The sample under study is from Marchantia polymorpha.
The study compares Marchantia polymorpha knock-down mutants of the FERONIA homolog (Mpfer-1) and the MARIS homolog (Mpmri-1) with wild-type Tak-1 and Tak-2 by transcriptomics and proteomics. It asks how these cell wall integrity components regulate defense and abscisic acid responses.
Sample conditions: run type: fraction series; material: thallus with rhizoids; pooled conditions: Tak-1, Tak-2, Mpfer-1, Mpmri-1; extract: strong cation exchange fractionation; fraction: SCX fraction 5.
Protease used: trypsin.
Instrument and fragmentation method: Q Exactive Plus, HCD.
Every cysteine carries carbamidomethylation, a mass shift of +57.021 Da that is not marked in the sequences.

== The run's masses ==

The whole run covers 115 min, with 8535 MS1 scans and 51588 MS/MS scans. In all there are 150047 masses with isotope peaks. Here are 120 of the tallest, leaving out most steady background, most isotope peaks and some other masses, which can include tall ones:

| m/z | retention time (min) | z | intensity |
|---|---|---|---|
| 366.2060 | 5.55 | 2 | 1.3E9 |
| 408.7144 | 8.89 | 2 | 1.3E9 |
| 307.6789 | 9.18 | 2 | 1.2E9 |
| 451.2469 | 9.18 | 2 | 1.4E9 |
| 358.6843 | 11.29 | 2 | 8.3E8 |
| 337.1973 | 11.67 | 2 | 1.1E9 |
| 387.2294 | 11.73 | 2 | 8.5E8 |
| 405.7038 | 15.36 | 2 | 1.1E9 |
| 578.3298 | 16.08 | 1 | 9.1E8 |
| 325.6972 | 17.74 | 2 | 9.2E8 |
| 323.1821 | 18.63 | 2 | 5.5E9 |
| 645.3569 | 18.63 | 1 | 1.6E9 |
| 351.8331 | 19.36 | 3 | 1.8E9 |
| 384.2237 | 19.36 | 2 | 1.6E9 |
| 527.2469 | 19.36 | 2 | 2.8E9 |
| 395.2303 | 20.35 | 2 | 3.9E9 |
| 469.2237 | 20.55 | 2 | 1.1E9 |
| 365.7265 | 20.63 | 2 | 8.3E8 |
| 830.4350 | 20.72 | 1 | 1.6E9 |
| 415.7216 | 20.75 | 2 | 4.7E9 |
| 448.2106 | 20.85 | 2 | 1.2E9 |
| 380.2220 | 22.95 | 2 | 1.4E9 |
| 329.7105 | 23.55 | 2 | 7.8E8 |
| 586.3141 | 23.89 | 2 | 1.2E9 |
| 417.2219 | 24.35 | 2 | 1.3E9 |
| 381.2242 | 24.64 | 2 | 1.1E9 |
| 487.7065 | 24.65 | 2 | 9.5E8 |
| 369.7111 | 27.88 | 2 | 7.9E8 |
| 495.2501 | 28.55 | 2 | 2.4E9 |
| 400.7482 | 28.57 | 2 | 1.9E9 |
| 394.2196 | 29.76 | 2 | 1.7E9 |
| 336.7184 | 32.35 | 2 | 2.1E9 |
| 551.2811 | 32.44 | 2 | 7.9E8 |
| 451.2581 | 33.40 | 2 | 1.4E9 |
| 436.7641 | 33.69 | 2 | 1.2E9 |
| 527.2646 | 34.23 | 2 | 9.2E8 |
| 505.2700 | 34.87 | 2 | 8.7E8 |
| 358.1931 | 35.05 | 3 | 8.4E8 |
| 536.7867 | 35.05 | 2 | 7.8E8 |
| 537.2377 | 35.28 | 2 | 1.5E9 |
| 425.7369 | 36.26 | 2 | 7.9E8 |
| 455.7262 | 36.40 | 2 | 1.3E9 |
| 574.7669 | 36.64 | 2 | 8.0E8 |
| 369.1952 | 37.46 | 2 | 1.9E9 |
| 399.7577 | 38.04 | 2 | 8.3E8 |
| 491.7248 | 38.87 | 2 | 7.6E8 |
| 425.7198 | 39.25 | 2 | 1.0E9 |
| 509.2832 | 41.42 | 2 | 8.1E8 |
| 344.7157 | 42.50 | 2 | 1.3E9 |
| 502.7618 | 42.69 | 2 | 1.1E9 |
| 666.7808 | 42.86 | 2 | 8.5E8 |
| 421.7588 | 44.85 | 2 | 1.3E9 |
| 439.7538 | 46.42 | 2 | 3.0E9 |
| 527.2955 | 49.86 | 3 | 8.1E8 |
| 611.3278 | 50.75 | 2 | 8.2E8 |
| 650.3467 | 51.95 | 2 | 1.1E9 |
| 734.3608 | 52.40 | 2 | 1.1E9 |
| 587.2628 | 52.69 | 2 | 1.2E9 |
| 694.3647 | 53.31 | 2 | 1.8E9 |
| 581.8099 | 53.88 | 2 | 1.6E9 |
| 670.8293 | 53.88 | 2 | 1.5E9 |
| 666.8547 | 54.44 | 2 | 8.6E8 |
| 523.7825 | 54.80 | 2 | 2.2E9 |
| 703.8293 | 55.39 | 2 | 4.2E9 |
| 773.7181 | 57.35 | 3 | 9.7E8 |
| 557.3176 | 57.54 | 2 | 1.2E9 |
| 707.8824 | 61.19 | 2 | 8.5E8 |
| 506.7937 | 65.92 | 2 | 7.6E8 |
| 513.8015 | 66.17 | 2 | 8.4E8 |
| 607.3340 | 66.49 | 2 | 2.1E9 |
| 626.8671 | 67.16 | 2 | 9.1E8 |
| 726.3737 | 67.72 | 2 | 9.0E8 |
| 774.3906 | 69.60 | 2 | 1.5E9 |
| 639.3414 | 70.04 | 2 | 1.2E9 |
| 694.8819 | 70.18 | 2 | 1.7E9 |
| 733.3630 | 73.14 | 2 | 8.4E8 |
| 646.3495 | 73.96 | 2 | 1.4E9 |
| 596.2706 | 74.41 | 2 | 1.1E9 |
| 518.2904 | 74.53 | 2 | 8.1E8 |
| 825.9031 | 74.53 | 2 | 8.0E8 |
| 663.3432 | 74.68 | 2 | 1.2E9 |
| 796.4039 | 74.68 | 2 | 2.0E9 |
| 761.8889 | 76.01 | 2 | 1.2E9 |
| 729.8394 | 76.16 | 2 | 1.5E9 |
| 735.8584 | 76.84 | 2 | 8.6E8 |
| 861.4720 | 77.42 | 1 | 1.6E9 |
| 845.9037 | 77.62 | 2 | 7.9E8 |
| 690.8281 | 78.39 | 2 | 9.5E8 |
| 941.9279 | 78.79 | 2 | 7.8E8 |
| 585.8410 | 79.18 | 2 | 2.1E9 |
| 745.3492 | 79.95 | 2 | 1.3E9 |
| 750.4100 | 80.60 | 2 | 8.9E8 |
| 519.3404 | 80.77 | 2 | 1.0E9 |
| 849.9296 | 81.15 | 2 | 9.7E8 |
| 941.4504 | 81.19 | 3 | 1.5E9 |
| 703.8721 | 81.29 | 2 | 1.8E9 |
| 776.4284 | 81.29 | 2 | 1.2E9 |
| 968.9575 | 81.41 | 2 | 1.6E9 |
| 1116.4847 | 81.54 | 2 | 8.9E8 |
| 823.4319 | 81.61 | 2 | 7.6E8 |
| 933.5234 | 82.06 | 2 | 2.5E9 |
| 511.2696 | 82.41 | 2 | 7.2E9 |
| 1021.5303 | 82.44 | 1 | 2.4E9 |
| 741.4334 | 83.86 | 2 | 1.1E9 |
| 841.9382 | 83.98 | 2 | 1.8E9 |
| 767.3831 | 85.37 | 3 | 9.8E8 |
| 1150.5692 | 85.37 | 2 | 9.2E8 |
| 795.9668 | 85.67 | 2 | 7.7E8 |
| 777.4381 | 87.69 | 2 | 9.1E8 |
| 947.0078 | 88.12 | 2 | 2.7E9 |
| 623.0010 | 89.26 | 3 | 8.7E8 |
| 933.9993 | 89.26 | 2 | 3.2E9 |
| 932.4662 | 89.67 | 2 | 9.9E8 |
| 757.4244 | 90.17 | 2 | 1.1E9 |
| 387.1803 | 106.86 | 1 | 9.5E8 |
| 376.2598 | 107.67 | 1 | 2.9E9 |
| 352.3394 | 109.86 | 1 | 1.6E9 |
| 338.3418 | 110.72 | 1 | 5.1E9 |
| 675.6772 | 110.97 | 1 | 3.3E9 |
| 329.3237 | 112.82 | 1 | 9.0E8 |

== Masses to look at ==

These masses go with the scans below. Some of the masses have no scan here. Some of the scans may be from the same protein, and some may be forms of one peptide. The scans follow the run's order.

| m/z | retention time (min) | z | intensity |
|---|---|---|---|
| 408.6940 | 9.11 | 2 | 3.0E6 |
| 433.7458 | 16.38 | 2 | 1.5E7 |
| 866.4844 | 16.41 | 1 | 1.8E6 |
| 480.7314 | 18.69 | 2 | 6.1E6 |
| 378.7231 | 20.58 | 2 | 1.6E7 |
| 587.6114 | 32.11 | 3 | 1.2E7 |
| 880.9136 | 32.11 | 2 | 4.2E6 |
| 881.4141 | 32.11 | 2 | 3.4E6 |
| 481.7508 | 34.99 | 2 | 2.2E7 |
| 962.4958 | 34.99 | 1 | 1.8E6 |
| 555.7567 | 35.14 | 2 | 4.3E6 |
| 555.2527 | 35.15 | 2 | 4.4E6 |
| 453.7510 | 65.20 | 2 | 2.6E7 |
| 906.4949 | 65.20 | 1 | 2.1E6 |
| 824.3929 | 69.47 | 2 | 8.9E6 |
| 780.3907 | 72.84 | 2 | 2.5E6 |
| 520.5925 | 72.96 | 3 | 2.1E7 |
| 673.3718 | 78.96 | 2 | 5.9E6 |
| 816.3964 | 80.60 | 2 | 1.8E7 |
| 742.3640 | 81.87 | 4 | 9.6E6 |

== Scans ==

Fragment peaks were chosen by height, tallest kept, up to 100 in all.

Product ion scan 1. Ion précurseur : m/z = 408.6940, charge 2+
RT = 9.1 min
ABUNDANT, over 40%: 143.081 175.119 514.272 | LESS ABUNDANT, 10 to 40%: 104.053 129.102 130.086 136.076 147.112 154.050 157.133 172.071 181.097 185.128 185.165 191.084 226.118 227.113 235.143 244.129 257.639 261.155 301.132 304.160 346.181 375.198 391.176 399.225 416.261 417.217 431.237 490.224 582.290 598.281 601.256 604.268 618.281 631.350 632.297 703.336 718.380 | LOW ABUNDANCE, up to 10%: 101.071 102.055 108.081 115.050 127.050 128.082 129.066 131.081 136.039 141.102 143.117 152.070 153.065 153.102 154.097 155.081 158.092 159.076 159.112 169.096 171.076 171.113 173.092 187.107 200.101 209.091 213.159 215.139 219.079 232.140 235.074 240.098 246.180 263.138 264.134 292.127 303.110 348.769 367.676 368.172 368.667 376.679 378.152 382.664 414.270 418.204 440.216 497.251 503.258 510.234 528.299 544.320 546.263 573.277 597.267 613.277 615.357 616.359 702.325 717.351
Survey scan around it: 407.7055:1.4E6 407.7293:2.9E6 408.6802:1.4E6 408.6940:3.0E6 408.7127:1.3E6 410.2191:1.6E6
Assigned peaks:
| m/z | ion |
|---|---|
| 175.119 | y1 |
| 232.140 | y2 |
| 346.181 | y4 |
| 417.217 | y5 |
| 514.272 | y6 |
| 257.639 | y6^2 |
| 702.325 | y8 |
| 115.050 | b2 |
| 172.071 | b3 |
| 303.110 | b4 |
| 158.092 | y1-NH3 |
| 497.251 | y6-NH3 |
| 104.053 | immonium M |
Peptide: GGGMPAGGGR - fairly high
Protein: Eukaryotic translation initiation factor 4 gamma 2 (AXG93_2145s1300, A0A176VZX5)
Likely interfering peptide: LAEQAER, charge 2, m/z 408.71; its peaks: b2 185.128, y2 304.160, y3 375.198, y4 503.258, y5 632.297, y6 703.336

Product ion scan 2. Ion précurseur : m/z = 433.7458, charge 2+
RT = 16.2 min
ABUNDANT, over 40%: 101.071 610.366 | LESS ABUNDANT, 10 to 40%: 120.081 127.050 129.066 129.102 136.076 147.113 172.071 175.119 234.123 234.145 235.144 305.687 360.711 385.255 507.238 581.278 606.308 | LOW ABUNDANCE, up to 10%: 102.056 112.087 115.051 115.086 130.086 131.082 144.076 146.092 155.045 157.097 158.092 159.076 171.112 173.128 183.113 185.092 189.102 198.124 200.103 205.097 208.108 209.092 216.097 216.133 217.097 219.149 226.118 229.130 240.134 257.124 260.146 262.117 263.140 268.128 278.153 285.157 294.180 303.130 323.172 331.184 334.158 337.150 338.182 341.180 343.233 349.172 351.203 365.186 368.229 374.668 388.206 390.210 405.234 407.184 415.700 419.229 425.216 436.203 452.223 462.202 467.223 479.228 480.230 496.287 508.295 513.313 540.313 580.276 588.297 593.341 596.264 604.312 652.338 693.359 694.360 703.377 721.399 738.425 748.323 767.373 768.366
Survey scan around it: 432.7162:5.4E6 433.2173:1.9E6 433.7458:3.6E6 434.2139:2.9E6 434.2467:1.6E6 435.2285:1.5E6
Assigned peaks:
| m/z | ion |
|---|---|
| 175.119 | y1 |
| 385.255 | y3 |
| 513.313 | y4 |
| 610.366 | y5 |
| 305.687 | y5^2 |
| 738.425 | y6 |
| 405.234 | y7^2 |
| 129.066 | b2 |
| 257.124 | b3 |
| 158.092 | y1-NH3 |
| 368.229 | y3-NH3 |
| 496.287 | y4-NH3 |
| 593.341 | y5-NH3 |
| 721.399 | y6-NH3 |
| 337.150 | b4-NH3 |
| 101.071 | a2 |
| 229.130 | a3 |
| 323.172 | internal PQP |
| 425.216 | internal AQPQ |
| 112.087 | immonium R-NH3 |
Peptide: GAQPQPIR - high
Protein: Eukaryotic translation initiation factor 4 gamma 2 (AXG93_2145s1300, A0A176VZX5)

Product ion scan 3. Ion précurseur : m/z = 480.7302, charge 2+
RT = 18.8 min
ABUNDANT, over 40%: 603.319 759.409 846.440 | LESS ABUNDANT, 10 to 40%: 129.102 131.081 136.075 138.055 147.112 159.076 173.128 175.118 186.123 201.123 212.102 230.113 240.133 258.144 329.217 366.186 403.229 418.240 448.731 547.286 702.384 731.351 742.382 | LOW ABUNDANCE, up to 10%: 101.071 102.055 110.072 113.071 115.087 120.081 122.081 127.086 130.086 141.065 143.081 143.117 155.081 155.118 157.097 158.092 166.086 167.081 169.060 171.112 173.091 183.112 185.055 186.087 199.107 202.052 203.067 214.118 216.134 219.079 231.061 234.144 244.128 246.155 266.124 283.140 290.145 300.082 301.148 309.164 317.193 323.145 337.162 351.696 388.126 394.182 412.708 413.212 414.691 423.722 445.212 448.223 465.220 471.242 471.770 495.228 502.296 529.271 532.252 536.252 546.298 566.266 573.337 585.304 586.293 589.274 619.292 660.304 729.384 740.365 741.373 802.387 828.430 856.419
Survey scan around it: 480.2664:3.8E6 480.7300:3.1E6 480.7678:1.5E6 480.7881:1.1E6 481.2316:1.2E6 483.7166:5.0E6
Assigned peaks:
| m/z | ion |
|---|---|
| 166.086 | y1 |
| 532.252 | y4 |
| 589.274 | y5 |
| 660.304 | y6 |
| 731.351 | y7 |
| 802.387 | y8 |
| 445.212 | y9^2 |
| 159.076 | b2 |
| 230.113 | b3 |
| 301.148 | b4 |
| 566.266 | b7 |
| 141.065 | b2-H2O |
| 212.102 | b3-H2O |
| 283.140 | b4-H2O |
| 131.081 | a2 |
| 101.071 | immonium Q |
| 110.072 | immonium H |
| 120.081 | immonium F |
Peptide: ASAAAGHQTF - fairly high
Protein: NmrA-like domain-containing protein (AXG93_1487s1260, A0A176WN54)

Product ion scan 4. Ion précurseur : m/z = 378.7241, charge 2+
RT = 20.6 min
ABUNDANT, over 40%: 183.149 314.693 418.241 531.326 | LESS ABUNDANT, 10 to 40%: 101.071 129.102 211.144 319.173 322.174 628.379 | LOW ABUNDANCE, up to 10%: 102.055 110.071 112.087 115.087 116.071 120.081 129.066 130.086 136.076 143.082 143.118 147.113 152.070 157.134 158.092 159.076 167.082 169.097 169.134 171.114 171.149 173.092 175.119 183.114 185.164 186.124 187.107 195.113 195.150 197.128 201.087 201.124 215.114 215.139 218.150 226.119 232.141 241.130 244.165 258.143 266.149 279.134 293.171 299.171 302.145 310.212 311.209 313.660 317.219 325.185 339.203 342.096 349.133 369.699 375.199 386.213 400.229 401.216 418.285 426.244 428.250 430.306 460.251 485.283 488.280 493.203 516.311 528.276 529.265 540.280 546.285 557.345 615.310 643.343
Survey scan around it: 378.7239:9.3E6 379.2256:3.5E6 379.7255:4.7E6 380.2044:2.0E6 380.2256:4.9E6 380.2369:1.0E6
Assigned peaks:
| m/z | ion |
|---|---|
| 175.119 | y1 |
| 232.141 | y2 |
| 319.173 | y3 |
| 418.241 | y4 |
| 531.326 | y5 |
| 628.379 | y6 |
| 314.693 | y6^2 |
| 129.066 | b2 |
| 226.119 | b3 |
| 339.203 | b4 |
| 158.092 | y1-NH3 |
| 215.114 | y2-NH3 |
| 302.145 | y3-NH3 |
| 400.229 | y4-H2O |
| 401.216 | y4-NH3 |
| 101.071 | a2 |
| 311.209 | a4 |
| 169.097 | internal AP |
| 183.149 | internal PL-CO |
| 187.107 | internal VS |
| 211.144 | internal PL |
| 310.212 | internal PLV |
| 112.087 | immonium R-NH3 |
Peptide: GAPLVSGR - fairly high
Protein: Eukaryotic translation initiation factor 4 gamma 2 (AXG93_2145s1300, A0A176VZX5)

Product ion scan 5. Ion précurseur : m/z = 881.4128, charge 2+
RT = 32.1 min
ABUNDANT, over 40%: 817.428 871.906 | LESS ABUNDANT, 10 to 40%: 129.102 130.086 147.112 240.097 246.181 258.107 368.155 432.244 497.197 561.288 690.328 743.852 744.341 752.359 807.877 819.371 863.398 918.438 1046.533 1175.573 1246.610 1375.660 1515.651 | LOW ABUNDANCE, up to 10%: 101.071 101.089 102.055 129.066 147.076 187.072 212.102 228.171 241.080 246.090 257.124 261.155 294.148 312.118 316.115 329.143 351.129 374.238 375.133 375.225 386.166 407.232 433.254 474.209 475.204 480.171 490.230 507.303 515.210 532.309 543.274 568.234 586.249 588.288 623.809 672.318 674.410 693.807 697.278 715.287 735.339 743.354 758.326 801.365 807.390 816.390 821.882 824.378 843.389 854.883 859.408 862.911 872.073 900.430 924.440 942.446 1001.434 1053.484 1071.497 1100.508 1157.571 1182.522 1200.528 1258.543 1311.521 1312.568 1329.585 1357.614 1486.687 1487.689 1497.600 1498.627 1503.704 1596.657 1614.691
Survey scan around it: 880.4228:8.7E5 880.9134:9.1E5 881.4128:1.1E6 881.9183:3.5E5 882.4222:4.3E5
Assigned peaks:
| m/z | ion |
|---|---|
| 147.112 | y1 |
| 246.181 | y2 |
| 375.225 | y3 |
| 432.244 | y4 |
| 561.288 | y5 |
| 690.328 | y6 |
| 819.371 | y7 |
| 918.438 | y8 |
| 1046.533 | y9 |
| 1175.573 | y10 |
| 588.288 | y10^2 |
| 1246.610 | y11 |
| 623.809 | y11^2 |
| 1375.660 | y12 |
| 1503.704 | y13 |
| 752.359 | y13^2 |
| 816.390 | y14^2 |
| 258.107 | b2 |
| 386.166 | b3 |
| 515.210 | b4 |
| 586.249 | b5 |
| 715.287 | b6 |
| 843.389 | b7 |
| 942.446 | b8 |
| 1071.497 | b9 |
| 1200.528 | b10 |
| 1329.585 | b11 |
| 693.807 | b12^2 |
| 1515.651 | b13 |
| 758.326 | b13^2 |
| 1614.691 | b14 |
| 129.102 | y1-H2O |
| 130.086 | y1-NH3 |
| 228.171 | y2-H2O |
| 543.274 | y5-H2O |
| 672.318 | y6-H2O |
| 801.365 | y7-H2O |
| 900.430 | y8-H2O |
| 1157.571 | y10-H2O |
| 1486.687 | y13-NH3 |
| 743.354 | y13-H2O^2 |
| 743.852 | y13-NH3^2 |
| 807.390 | y14-H2O^2 |
| 807.877 | y14-NH3^2 |
| 240.097 | b2-H2O |
| 241.080 | b2-NH3 |
| 368.155 | b3-H2O |
| 497.197 | b4-H2O |
| 568.234 | b5-H2O |
| 697.278 | b6-H2O |
| 924.440 | b8-H2O |
| 1053.484 | b9-H2O |
| 1182.522 | b10-H2O |
| 1312.568 | b11-NH3 |
| 1498.627 | b13-NH3 |
| 102.055 | a1 |
| 871.906 | precursor-H2O^2 |
| 187.072 | internal EG |
| 257.124 | internal QQ |
| 316.115 | internal EEG |
| 329.143 | internal QEA |
| 101.071 | immonium Q |
| 1487.689 | y13-NH3 13C |
Peptide: EQQEAEKVEEEGEVK isolated at M+1 - high
Protein: Eukaryotic translation initiation factor 4 gamma 2 (AXG93_2145s1300, A0A176VZX5)

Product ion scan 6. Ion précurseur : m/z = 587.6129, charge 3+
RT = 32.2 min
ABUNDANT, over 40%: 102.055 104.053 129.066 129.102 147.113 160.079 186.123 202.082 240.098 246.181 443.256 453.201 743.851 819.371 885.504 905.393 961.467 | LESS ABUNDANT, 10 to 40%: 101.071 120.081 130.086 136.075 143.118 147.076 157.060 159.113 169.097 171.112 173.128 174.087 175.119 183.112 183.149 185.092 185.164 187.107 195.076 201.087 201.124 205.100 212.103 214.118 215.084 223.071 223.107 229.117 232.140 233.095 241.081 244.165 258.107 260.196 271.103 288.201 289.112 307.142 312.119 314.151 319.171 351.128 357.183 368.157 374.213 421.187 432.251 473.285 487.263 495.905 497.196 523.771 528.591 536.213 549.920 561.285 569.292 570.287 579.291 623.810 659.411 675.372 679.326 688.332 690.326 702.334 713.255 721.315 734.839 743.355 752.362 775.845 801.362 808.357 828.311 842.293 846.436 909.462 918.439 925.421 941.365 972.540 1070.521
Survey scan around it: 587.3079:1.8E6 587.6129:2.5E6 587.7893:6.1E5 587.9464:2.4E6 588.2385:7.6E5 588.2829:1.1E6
Assigned peaks:
| m/z | ion |
|---|---|
| 147.113 | y1 |
| 246.181 | y2 |
| 561.285 | y5 |
| 690.326 | y6 |
| 819.371 | y7 |
| 918.439 | y8 |
| 523.771 | y9^2 |
| 623.810 | y11^2 |
| 688.332 | y12^2 |
| 752.362 | y13^2 |
| 258.107 | b2 |
| 129.102 | y1-H2O |
| 130.086 | y1-NH3 |
| 801.362 | y7-H2O |
| 579.291 | y10-H2O^2 |
| 679.326 | y12-H2O^2 |
| 743.355 | y13-H2O^2 |
| 743.851 | y13-NH3^2 |
| 240.098 | b2-H2O |
| 241.081 | b2-NH3 |
| 368.157 | b3-H2O |
| 497.196 | b4-H2O |
| 925.421 | b8-NH3 |
| 102.055 | a1 |
| 101.071 | immonium Q |
Peptide: EQQEAEKVEEEGEVK - high
Protein: Eukaryotic translation initiation factor 4 gamma 2 (AXG93_2145s1300, A0A176VZX5)

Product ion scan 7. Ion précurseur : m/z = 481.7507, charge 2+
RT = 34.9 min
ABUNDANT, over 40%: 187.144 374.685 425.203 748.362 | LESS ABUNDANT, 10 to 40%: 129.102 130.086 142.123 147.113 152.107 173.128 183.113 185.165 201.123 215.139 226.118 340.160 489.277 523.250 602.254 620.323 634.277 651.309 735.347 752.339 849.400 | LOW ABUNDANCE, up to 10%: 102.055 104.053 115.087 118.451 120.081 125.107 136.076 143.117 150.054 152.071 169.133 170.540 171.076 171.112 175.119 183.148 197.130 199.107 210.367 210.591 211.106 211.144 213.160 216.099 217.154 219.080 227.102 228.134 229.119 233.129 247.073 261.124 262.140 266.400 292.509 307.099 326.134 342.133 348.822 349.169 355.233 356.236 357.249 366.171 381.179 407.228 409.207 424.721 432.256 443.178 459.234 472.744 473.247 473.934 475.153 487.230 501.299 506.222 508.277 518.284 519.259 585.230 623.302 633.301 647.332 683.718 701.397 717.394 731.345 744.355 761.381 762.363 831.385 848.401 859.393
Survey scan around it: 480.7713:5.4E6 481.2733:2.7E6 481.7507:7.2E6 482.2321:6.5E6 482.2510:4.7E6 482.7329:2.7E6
Assigned peaks:
| m/z | ion |
|---|---|
| 147.113 | y1 |
| 262.140 | y2 |
| 409.207 | y3 |
| 523.250 | y4 |
| 651.309 | y5 |
| 748.362 | y6 |
| 374.685 | y6^2 |
| 215.139 | b2 |
| 129.102 | y1-H2O |
| 130.086 | y1-NH3 |
| 506.222 | y4-NH3 |
| 633.301 | y5-H2O |
| 634.277 | y5-NH3 |
| 366.171 | y6-NH3^2 |
| 197.130 | b2-H2O |
| 187.144 | a2 |
| 472.744 | precursor-H2O^2 |
| 171.112 | internal TP-CO |
| 199.107 | internal TP |
| 226.118 | internal PQ |
| 340.160 | internal PQN |
| 487.230 | internal PQNF |
| 602.254 | internal PQNFD |
| 120.081 | immonium F |
Peptide: LTPQNFDK - high
Protein: Eukaryotic translation initiation factor 4 gamma 2 (AXG93_2145s1300, A0A176VZX5)
Likely interfering peptide: LPEDTPYK, charge 2, m/z 481.74; its peaks: b2 211.144, y3 407.228, y4 508.277, y5 623.302, y7 849.400

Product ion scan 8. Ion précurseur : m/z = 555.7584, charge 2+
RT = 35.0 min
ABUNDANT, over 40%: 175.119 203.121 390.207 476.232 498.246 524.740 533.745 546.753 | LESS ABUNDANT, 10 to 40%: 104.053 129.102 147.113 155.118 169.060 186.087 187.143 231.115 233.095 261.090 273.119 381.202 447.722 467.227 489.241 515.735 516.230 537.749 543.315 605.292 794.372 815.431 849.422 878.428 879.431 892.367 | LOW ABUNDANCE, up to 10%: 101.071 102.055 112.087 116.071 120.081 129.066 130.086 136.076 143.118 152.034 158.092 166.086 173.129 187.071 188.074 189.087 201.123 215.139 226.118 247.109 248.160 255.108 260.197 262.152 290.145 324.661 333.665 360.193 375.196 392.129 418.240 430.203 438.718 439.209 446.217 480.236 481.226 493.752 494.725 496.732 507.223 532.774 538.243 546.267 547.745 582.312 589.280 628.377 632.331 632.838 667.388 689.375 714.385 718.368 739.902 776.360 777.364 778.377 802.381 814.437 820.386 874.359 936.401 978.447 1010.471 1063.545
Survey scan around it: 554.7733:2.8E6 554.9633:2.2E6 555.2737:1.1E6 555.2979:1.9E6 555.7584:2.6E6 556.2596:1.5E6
Assigned peaks:
| m/z | ion |
|---|---|
| 147.113 | y1 |
| 375.196 | y3 |
| 605.292 | y5 |
| 718.368 | y6 |
| 849.422 | y7 |
| 978.447 | y8 |
| 261.090 | b2 |
| 392.129 | b3 |
| 129.102 | y1-H2O |
| 130.086 | y1-NH3 |
| 481.226 | y8-NH3^2 |
| 233.095 | a2 |
| 102.055 | immonium E |
| 104.053 | immonium M |
Peptide: MEMLTENNK isolated at M+1 - medium
Protein: Eukaryotic translation initiation factor 4 gamma 2 (AXG93_2145s1300, A0A176VZX5), if the peptide is right

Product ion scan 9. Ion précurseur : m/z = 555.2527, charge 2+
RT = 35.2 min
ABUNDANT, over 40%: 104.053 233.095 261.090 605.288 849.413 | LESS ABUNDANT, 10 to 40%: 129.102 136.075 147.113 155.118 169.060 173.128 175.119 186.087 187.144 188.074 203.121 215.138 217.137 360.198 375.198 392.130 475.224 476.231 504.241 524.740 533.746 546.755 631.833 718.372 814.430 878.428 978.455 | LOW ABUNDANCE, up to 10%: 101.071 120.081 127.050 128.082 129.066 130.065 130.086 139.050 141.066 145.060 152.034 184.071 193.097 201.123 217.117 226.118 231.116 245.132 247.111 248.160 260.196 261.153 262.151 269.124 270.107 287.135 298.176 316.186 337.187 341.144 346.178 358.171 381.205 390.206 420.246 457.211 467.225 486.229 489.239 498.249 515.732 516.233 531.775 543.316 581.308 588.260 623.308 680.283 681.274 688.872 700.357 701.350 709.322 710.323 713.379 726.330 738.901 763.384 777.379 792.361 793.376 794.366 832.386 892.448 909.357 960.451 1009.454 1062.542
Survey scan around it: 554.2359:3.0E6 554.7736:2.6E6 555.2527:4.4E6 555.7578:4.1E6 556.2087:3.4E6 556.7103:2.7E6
Assigned peaks:
| m/z | ion |
|---|---|
| 147.113 | y1 |
| 261.153 | y2 |
| 375.198 | y3 |
| 504.241 | y4 |
| 605.288 | y5 |
| 718.372 | y6 |
| 849.413 | y7 |
| 978.455 | y8 |
| 261.090 | b2 |
| 392.130 | b3 |
| 129.102 | y1-H2O |
| 130.086 | y1-NH3 |
| 358.171 | y3-NH3 |
| 486.229 | y4-H2O |
| 700.357 | y6-H2O |
| 701.350 | y6-NH3 |
| 832.386 | y7-NH3 |
| 960.451 | y8-H2O |
| 233.095 | a2 |
| 187.144 | internal LT-CO |
| 215.138 | internal LT |
| 217.137 | internal ML-CO |
| 245.132 | internal ML |
| 346.178 | internal MLT |
| 475.224 | internal EMLT |
| 104.053 | immonium M |
Peptide: MEMLTENNK - high
Protein: Eukaryotic translation initiation factor 4 gamma 2 (AXG93_2145s1300, A0A176VZX5)
Likely interfering peptide: GQTITVGNKDEVTATK, charge 3, m/z 554.63; its peaks: b2 186.087, y2 248.160, b3 287.135, y4 420.246, y7 763.384, y10 1062.542

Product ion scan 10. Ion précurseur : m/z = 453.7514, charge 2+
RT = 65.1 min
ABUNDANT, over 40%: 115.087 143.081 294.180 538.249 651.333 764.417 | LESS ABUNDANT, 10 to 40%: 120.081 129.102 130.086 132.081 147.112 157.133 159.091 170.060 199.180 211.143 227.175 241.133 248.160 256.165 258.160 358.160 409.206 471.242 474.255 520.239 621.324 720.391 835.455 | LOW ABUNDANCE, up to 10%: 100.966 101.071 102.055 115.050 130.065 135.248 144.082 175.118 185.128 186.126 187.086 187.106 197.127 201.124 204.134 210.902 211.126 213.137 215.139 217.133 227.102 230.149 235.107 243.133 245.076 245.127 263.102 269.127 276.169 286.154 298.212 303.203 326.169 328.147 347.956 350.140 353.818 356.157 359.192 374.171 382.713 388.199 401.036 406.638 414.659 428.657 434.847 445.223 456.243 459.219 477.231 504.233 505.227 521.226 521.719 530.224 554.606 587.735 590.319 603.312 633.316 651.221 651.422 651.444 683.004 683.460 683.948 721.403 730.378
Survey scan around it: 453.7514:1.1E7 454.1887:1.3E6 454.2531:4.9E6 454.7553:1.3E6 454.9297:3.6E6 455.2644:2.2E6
Assigned peaks:
| m/z | ion |
|---|---|
| 147.112 | y1 |
| 294.180 | y2 |
| 409.206 | y3 |
| 538.249 | y4 |
| 651.333 | y5 |
| 326.169 | y5^2 |
| 764.417 | y6 |
| 382.713 | y6^2 |
| 835.455 | y7 |
| 143.081 | b2 |
| 256.165 | b3 |
| 129.102 | y1-H2O |
| 130.086 | y1-NH3 |
| 276.169 | y2-H2O |
| 520.239 | y4-H2O |
| 521.226 | y4-NH3 |
| 633.316 | y5-H2O |
| 115.087 | a2 |
| 157.133 | internal AL-CO |
| 185.128 | internal AL |
| 199.180 | internal LL-CO |
| 215.139 | internal LE-CO |
| 227.175 | internal LL |
| 235.107 | internal DF-CO |
| 243.133 | internal LE |
| 245.076 | internal ED |
| 263.102 | internal DF |
| 298.212 | internal ALL |
| 358.160 | internal LED |
| 471.242 | internal LLED |
| 505.227 | internal LEDF |
| 102.055 | immonium E |
| 120.081 | immonium F |
Peptide: AALLEDFK - high
Protein: NmrA-like domain-containing protein (AXG93_1487s1260, A0A176WN54)

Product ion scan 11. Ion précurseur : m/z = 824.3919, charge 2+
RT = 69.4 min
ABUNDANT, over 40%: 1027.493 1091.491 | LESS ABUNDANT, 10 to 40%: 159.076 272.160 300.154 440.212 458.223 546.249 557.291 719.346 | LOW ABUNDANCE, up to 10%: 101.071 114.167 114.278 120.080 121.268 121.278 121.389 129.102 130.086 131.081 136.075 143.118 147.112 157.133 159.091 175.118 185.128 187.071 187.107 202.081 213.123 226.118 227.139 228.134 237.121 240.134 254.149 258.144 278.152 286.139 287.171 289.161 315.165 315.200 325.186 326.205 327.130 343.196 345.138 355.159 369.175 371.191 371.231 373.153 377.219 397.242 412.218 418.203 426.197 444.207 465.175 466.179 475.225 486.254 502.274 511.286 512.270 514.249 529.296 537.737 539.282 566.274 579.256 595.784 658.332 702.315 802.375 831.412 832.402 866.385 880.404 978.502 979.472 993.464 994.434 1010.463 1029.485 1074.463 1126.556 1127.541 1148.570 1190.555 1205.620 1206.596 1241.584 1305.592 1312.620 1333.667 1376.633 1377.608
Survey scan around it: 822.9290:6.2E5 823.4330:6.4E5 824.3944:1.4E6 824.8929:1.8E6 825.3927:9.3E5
Assigned peaks:
| m/z | ion |
|---|---|
| 175.118 | y1 |
| 289.161 | y2 |
| 418.203 | y3 |
| 475.225 | y4 |
| 719.346 | y6 |
| 866.385 | y7 |
| 994.434 | y8 |
| 1091.491 | y9 |
| 546.249 | y9^2 |
| 1190.555 | y10 |
| 595.784 | y10^2 |
| 1305.592 | y11 |
| 1376.633 | y12 |
| 159.076 | b2 |
| 272.160 | b3 |
| 343.196 | b4 |
| 458.223 | b5 |
| 557.291 | b6 |
| 702.315 | y6-NH3 |
| 1027.493 | y9-CH4SO |
| 1074.463 | y9-NH3 |
| 514.249 | y9-CH4SO^2 |
| 537.737 | y9-NH3^2 |
| 1126.556 | y10-CH4SO |
| 1241.584 | y11-CH4SO |
| 1312.620 | y12-CH4SO |
| 254.149 | b3-H2O |
| 325.186 | b4-H2O |
| 440.212 | b5-H2O |
| 539.282 | b6-H2O |
| 131.081 | a2 |
| 315.200 | a4 |
| 529.296 | a6 |
| 157.133 | internal AL-CO |
| 185.128 | internal AL |
| 187.071 | internal AD |
| 226.118 | internal PQ |
| 286.139 | internal ADV |
| 300.154 | internal LAD |
| 371.191 | internal ALAD |
| 373.153 | internal PQM(ox) |
| 101.071 | immonium Q |
| 120.080 | immonium F |
Peptide: SALADVPQM(ox)PFGENR - high
Protein: Eukaryotic translation initiation factor 4 gamma 2 (AXG93_2145s1300, A0A176VZX5)

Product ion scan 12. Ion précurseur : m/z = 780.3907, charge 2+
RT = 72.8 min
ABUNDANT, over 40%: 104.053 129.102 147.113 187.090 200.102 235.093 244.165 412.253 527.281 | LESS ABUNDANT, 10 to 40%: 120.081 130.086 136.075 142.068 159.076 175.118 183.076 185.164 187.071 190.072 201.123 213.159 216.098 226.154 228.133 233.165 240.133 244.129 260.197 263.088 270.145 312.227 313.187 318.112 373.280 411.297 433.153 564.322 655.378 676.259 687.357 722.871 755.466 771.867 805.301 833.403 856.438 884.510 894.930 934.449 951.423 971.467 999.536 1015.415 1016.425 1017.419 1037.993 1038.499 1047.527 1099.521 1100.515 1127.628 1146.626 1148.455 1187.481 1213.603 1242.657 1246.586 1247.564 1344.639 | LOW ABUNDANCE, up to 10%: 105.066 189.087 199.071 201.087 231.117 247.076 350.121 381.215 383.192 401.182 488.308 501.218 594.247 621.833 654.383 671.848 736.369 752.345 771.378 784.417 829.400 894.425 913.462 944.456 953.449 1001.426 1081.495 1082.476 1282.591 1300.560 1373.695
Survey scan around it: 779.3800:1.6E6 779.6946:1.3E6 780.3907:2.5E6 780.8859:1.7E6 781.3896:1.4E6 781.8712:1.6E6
Assigned peaks:
| m/z | ion |
|---|---|
| 147.113 | y1 |
| 260.197 | y2 |
| 373.280 | y3 |
| 488.308 | y4 |
| 755.466 | y7 |
| 884.510 | y8 |
| 999.536 | y9 |
| 1127.628 | y10 |
| 564.322 | y10^2 |
| 1242.657 | y11 |
| 621.833 | y11^2 |
| 1373.695 | y12 |
| 687.357 | y12^2 |
| 722.871 | y13^2 |
| 187.071 | b2 |
| 318.112 | b3 |
| 676.259 | b6 |
| 805.301 | b7 |
| 1001.426 | b9 |
| 501.218 | b9^2 |
| 1187.481 | b11 |
| 594.247 | b11^2 |
| 1300.560 | b12 |
| 129.102 | y1-H2O |
| 130.086 | y1-NH3 |
| 159.076 | a2 |
| 771.378 | precursor-H2O^2 |
| 771.867 | precursor-NH3^2 |
| 383.192 | internal PVAD |
| 104.053 | immonium M |
Peptide: DAMDKDEPVADILK - fairly high
Protein: Eukaryotic translation initiation factor 4 gamma 2 (AXG93_2145s1300, A0A176VZX5)

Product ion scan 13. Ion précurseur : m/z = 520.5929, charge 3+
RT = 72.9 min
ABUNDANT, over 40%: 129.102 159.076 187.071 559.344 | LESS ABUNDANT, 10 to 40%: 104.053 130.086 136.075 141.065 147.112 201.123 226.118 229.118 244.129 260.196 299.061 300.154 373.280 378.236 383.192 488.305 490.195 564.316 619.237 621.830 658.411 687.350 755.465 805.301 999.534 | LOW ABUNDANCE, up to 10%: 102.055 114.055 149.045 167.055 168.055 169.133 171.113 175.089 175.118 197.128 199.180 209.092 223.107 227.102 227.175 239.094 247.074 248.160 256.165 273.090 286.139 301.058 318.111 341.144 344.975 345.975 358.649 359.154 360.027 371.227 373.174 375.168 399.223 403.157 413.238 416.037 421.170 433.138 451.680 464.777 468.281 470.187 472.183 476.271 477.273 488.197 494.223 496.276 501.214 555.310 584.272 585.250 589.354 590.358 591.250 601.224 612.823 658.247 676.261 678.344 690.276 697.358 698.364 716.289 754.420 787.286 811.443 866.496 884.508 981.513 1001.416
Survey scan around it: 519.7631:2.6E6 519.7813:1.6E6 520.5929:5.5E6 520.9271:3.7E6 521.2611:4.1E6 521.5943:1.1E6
Same neutral mass as scan 12, at another charge and at about the same time. Recurring here: that scan's y3, y4, y7, y8, y9, y10^2, y11^2 and y12^2.
Assigned peaks:
| m/z | ion |
|---|---|
| 147.112 | y1 |
| 260.196 | y2 |
| 373.280 | y3 |
| 488.305 | y4 |
| 559.344 | y5 |
| 658.411 | y6 |
| 755.465 | y7 |
| 378.236 | y7^2 |
| 884.508 | y8 |
| 999.534 | y9 |
| 564.316 | y10^2 |
| 621.830 | y11^2 |
| 687.350 | y12^2 |
| 187.071 | b2 |
| 318.111 | b3 |
| 433.138 | b4 |
| 676.261 | b6 |
| 805.301 | b7 |
| 403.157 | b7^2 |
| 451.680 | b8^2 |
| 1001.416 | b9 |
| 501.214 | b9^2 |
| 129.102 | y1-H2O |
| 130.086 | y1-NH3 |
| 866.496 | y8-H2O |
| 981.513 | y9-H2O |
| 555.310 | y10-H2O^2 |
| 612.823 | y11-H2O^2 |
| 678.344 | y12-H2O^2 |
| 658.247 | b6-H2O |
| 787.286 | b7-H2O |
| 159.076 | a2 |
| 169.133 | internal PV-CO |
| 171.113 | internal VA |
| 197.128 | internal PV |
| 199.180 | internal IL-CO |
| 201.123 | internal DI-CO |
| 209.092 | internal EP-H2O |
| 227.102 | internal EP |
| 227.175 | internal IL |
| 229.118 | internal DI |
| 244.129 | internal DK |
| 247.074 | internal MD |
| 286.139 | internal VAD |
| 300.154 | internal ADI |
| 359.154 | internal DKD |
| 373.174 | internal KDE |
| 375.168 | internal MDK |
| 383.192 | internal PVAD |
| 399.223 | internal VADI |
| 413.238 | internal ADIL |
| 488.197 | internal DKDE |
| 490.195 | internal MDKD |
| 496.276 | internal PVADI |
| 102.055 | immonium E |
| 104.053 | immonium M |
Peptide: DAMDKDEPVADILK - high
Protein: Eukaryotic translation initiation factor 4 gamma 2 (AXG93_2145s1300, A0A176VZX5)

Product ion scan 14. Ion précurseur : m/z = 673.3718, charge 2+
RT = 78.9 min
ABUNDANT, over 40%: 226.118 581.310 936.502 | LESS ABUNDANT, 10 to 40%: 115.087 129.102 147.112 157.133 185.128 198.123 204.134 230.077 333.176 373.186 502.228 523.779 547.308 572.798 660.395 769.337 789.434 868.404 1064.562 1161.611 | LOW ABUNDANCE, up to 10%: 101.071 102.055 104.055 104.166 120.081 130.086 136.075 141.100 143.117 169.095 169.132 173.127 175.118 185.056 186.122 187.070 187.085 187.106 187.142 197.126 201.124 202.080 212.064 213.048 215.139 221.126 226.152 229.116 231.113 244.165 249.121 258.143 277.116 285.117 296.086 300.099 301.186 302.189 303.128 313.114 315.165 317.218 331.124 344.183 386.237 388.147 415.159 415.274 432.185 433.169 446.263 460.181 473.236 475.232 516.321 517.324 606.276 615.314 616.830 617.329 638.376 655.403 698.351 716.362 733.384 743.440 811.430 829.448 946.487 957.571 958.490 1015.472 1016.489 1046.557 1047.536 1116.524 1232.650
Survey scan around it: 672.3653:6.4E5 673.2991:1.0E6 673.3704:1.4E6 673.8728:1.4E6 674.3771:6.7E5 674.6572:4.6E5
Assigned peaks:
| m/z | ion |
|---|---|
| 147.112 | y1 |
| 204.134 | y2 |
| 333.176 | y3 |
| 446.263 | y4 |
| 547.308 | y5 |
| 660.395 | y6 |
| 789.434 | y7 |
| 936.502 | y8 |
| 1064.562 | y9 |
| 1161.611 | y10 |
| 581.310 | y10^2 |
| 1232.650 | y11 |
| 616.830 | y11^2 |
| 185.128 | b2 |
| 129.102 | y1-H2O |
| 130.086 | y1-NH3 |
| 186.122 | y2-H2O |
| 187.106 | y2-NH3 |
| 315.165 | y3-H2O |
| 1046.557 | y9-H2O |
| 1047.536 | y9-NH3 |
| 523.779 | y9-H2O^2 |
| 572.798 | y10-NH3^2 |
| 157.133 | a2 |
| 141.100 | internal AP-CO |
| 169.095 | internal AP |
| 187.070 | internal EG |
| 187.142 | internal IT-CO |
| 197.126 | internal IT-H2O |
| 198.123 | internal PQ-CO |
| 215.139 | internal IT |
| 226.118 | internal PQ |
| 249.121 | internal FE-CO |
| 277.116 | internal FE |
| 344.183 | internal EIT |
| 373.186 | internal PQF |
| 502.228 | internal PQFE |
| 615.314 | internal PQFEI |
| 716.362 | internal PQFEIT |
| 101.071 | immonium Q |
| 102.055 | immonium E |
| 120.081 | immonium F |
| 617.329 | y11^2 13C |
Peptide: IAPQFEITLEGK - high
Protein: Eukaryotic translation initiation factor 4 gamma 2 (AXG93_2145s1300, A0A176VZX5)

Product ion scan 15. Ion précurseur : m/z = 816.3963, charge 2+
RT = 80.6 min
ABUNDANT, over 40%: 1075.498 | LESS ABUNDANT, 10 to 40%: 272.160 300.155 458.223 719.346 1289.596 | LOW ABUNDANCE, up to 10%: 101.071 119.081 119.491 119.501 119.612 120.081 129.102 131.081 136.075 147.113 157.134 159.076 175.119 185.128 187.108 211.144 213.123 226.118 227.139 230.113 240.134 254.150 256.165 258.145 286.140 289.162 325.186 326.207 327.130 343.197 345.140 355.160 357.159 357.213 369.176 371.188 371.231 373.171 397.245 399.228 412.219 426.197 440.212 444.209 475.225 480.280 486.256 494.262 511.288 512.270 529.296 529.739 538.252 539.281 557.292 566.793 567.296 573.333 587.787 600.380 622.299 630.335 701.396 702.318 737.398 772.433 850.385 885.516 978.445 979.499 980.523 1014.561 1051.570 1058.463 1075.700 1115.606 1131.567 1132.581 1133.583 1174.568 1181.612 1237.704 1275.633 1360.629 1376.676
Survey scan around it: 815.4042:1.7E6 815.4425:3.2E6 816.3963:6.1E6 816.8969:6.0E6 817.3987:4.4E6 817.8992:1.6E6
Against scan 11, this peptide measures about 15.99 Da lighter. Shared peaks include scan 11's b3, b4, b5, b6, y1, y2, y4 and y6. Moved by the same mass, divided by the ion's charge: that scan's y7 to 850.385, y8 to 978.445, y9 to 1075.498, y9^2 to 538.252, y10 to 1174.568.
Assigned peaks:
| m/z | ion |
|---|---|
| 175.119 | y1 |
| 289.162 | y2 |
| 475.225 | y4 |
| 622.299 | y5 |
| 719.346 | y6 |
| 850.385 | y7 |
| 978.445 | y8 |
| 1075.498 | y9 |
| 538.252 | y9^2 |
| 1174.568 | y10 |
| 587.787 | y10^2 |
| 1289.596 | y11 |
| 1360.629 | y12 |
| 159.076 | b2 |
| 272.160 | b3 |
| 343.197 | b4 |
| 458.223 | b5 |
| 557.292 | b6 |
| 702.318 | y6-NH3 |
| 1058.463 | y9-NH3 |
| 529.739 | y9-NH3^2 |
| 254.150 | b3-H2O |
| 325.186 | b4-H2O |
| 440.212 | b5-H2O |
| 539.281 | b6-H2O |
| 131.081 | a2 |
| 529.296 | a6 |
| 157.134 | internal AL-CO |
| 185.128 | internal AL |
| 226.118 | internal PQ |
| 256.165 | internal ALA |
| 286.140 | internal ADV |
| 300.155 | internal LAD |
| 357.159 | internal PQM |
| 101.071 | immonium Q |
| 120.081 | immonium F |
Peptide: SALADVPQMPFGENR - high
Protein: Eukaryotic translation initiation factor 4 gamma 2 (AXG93_2145s1300, A0A176VZX5)

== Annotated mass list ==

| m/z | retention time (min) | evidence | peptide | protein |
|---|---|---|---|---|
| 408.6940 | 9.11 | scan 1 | GGGMPAGGGR | Eukaryotic translation initiation factor 4 gamma 2 (A0A176VZX5) |
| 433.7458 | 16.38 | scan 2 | GAQPQPIR | Eukaryotic translation initiation factor 4 gamma 2 (A0A176VZX5) |
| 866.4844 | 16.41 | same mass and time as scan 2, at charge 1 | GAQPQPIR | Eukaryotic translation initiation factor 4 gamma 2 (A0A176VZX5) |
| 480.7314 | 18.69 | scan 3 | ASAAAGHQTF | NmrA-like domain-containing protein (A0A176WN54) |
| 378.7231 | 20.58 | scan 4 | GAPLVSGR | Eukaryotic translation initiation factor 4 gamma 2 (A0A176VZX5) |
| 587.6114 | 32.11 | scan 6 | EQQEAEKVEEEGEVK | Eukaryotic translation initiation factor 4 gamma 2 (A0A176VZX5) |
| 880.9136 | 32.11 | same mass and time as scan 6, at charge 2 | EQQEAEKVEEEGEVK | Eukaryotic translation initiation factor 4 gamma 2 (A0A176VZX5) |
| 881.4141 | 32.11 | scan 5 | EQQEAEKVEEEGEVK isolated at M+1 | Eukaryotic translation initiation factor 4 gamma 2 (A0A176VZX5) |
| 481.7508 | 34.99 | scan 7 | LTPQNFDK | Eukaryotic translation initiation factor 4 gamma 2 (A0A176VZX5) |
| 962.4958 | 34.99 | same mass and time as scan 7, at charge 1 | LTPQNFDK | Eukaryotic translation initiation factor 4 gamma 2 (A0A176VZX5) |
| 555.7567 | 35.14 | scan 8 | MEMLTENNK isolated at M+1 (uncertain) | Eukaryotic translation initiation factor 4 gamma 2 (A0A176VZX5), if the peptide is right |
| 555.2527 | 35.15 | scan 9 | MEMLTENNK | Eukaryotic translation initiation factor 4 gamma 2 (A0A176VZX5) |
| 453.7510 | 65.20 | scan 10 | AALLEDFK | NmrA-like domain-containing protein (A0A176WN54) |
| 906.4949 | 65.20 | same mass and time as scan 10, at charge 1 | AALLEDFK | NmrA-like domain-containing protein (A0A176WN54) |
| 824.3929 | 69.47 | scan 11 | SALADVPQM(ox)PFGENR | Eukaryotic translation initiation factor 4 gamma 2 (A0A176VZX5) |
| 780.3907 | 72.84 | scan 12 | DAMDKDEPVADILK | Eukaryotic translation initiation factor 4 gamma 2 (A0A176VZX5) |
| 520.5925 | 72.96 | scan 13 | DAMDKDEPVADILK | Eukaryotic translation initiation factor 4 gamma 2 (A0A176VZX5) |
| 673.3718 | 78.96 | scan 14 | IAPQFEITLEGK | Eukaryotic translation initiation factor 4 gamma 2 (A0A176VZX5) |
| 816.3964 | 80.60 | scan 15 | SALADVPQMPFGENR | Eukaryotic translation initiation factor 4 gamma 2 (A0A176VZX5) |
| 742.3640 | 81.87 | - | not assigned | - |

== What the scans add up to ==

- Scans 1, 2, 4, 5, 6, 7, 9, 11, 12, 13, 14 and 15: 9 peptides of Eukaryotic translation initiation factor 4 gamma 2 (AXG93_2145s1300, A0A176VZX5). These scans cover residues 1777-1784, 1862-1876, 1963-1971, 2029-2038, 2071-2078, 2127-2149, 2467-2480 and 2516-2527 of its 2629 residues. Scan 8 may belong here too.
- Scans 3 and 10: 2 peptides of NmrA-like domain-containing protein (AXG93_1487s1260, A0A176WN54). These scans cover residues 24-33 and 49-56 of its 314 residues.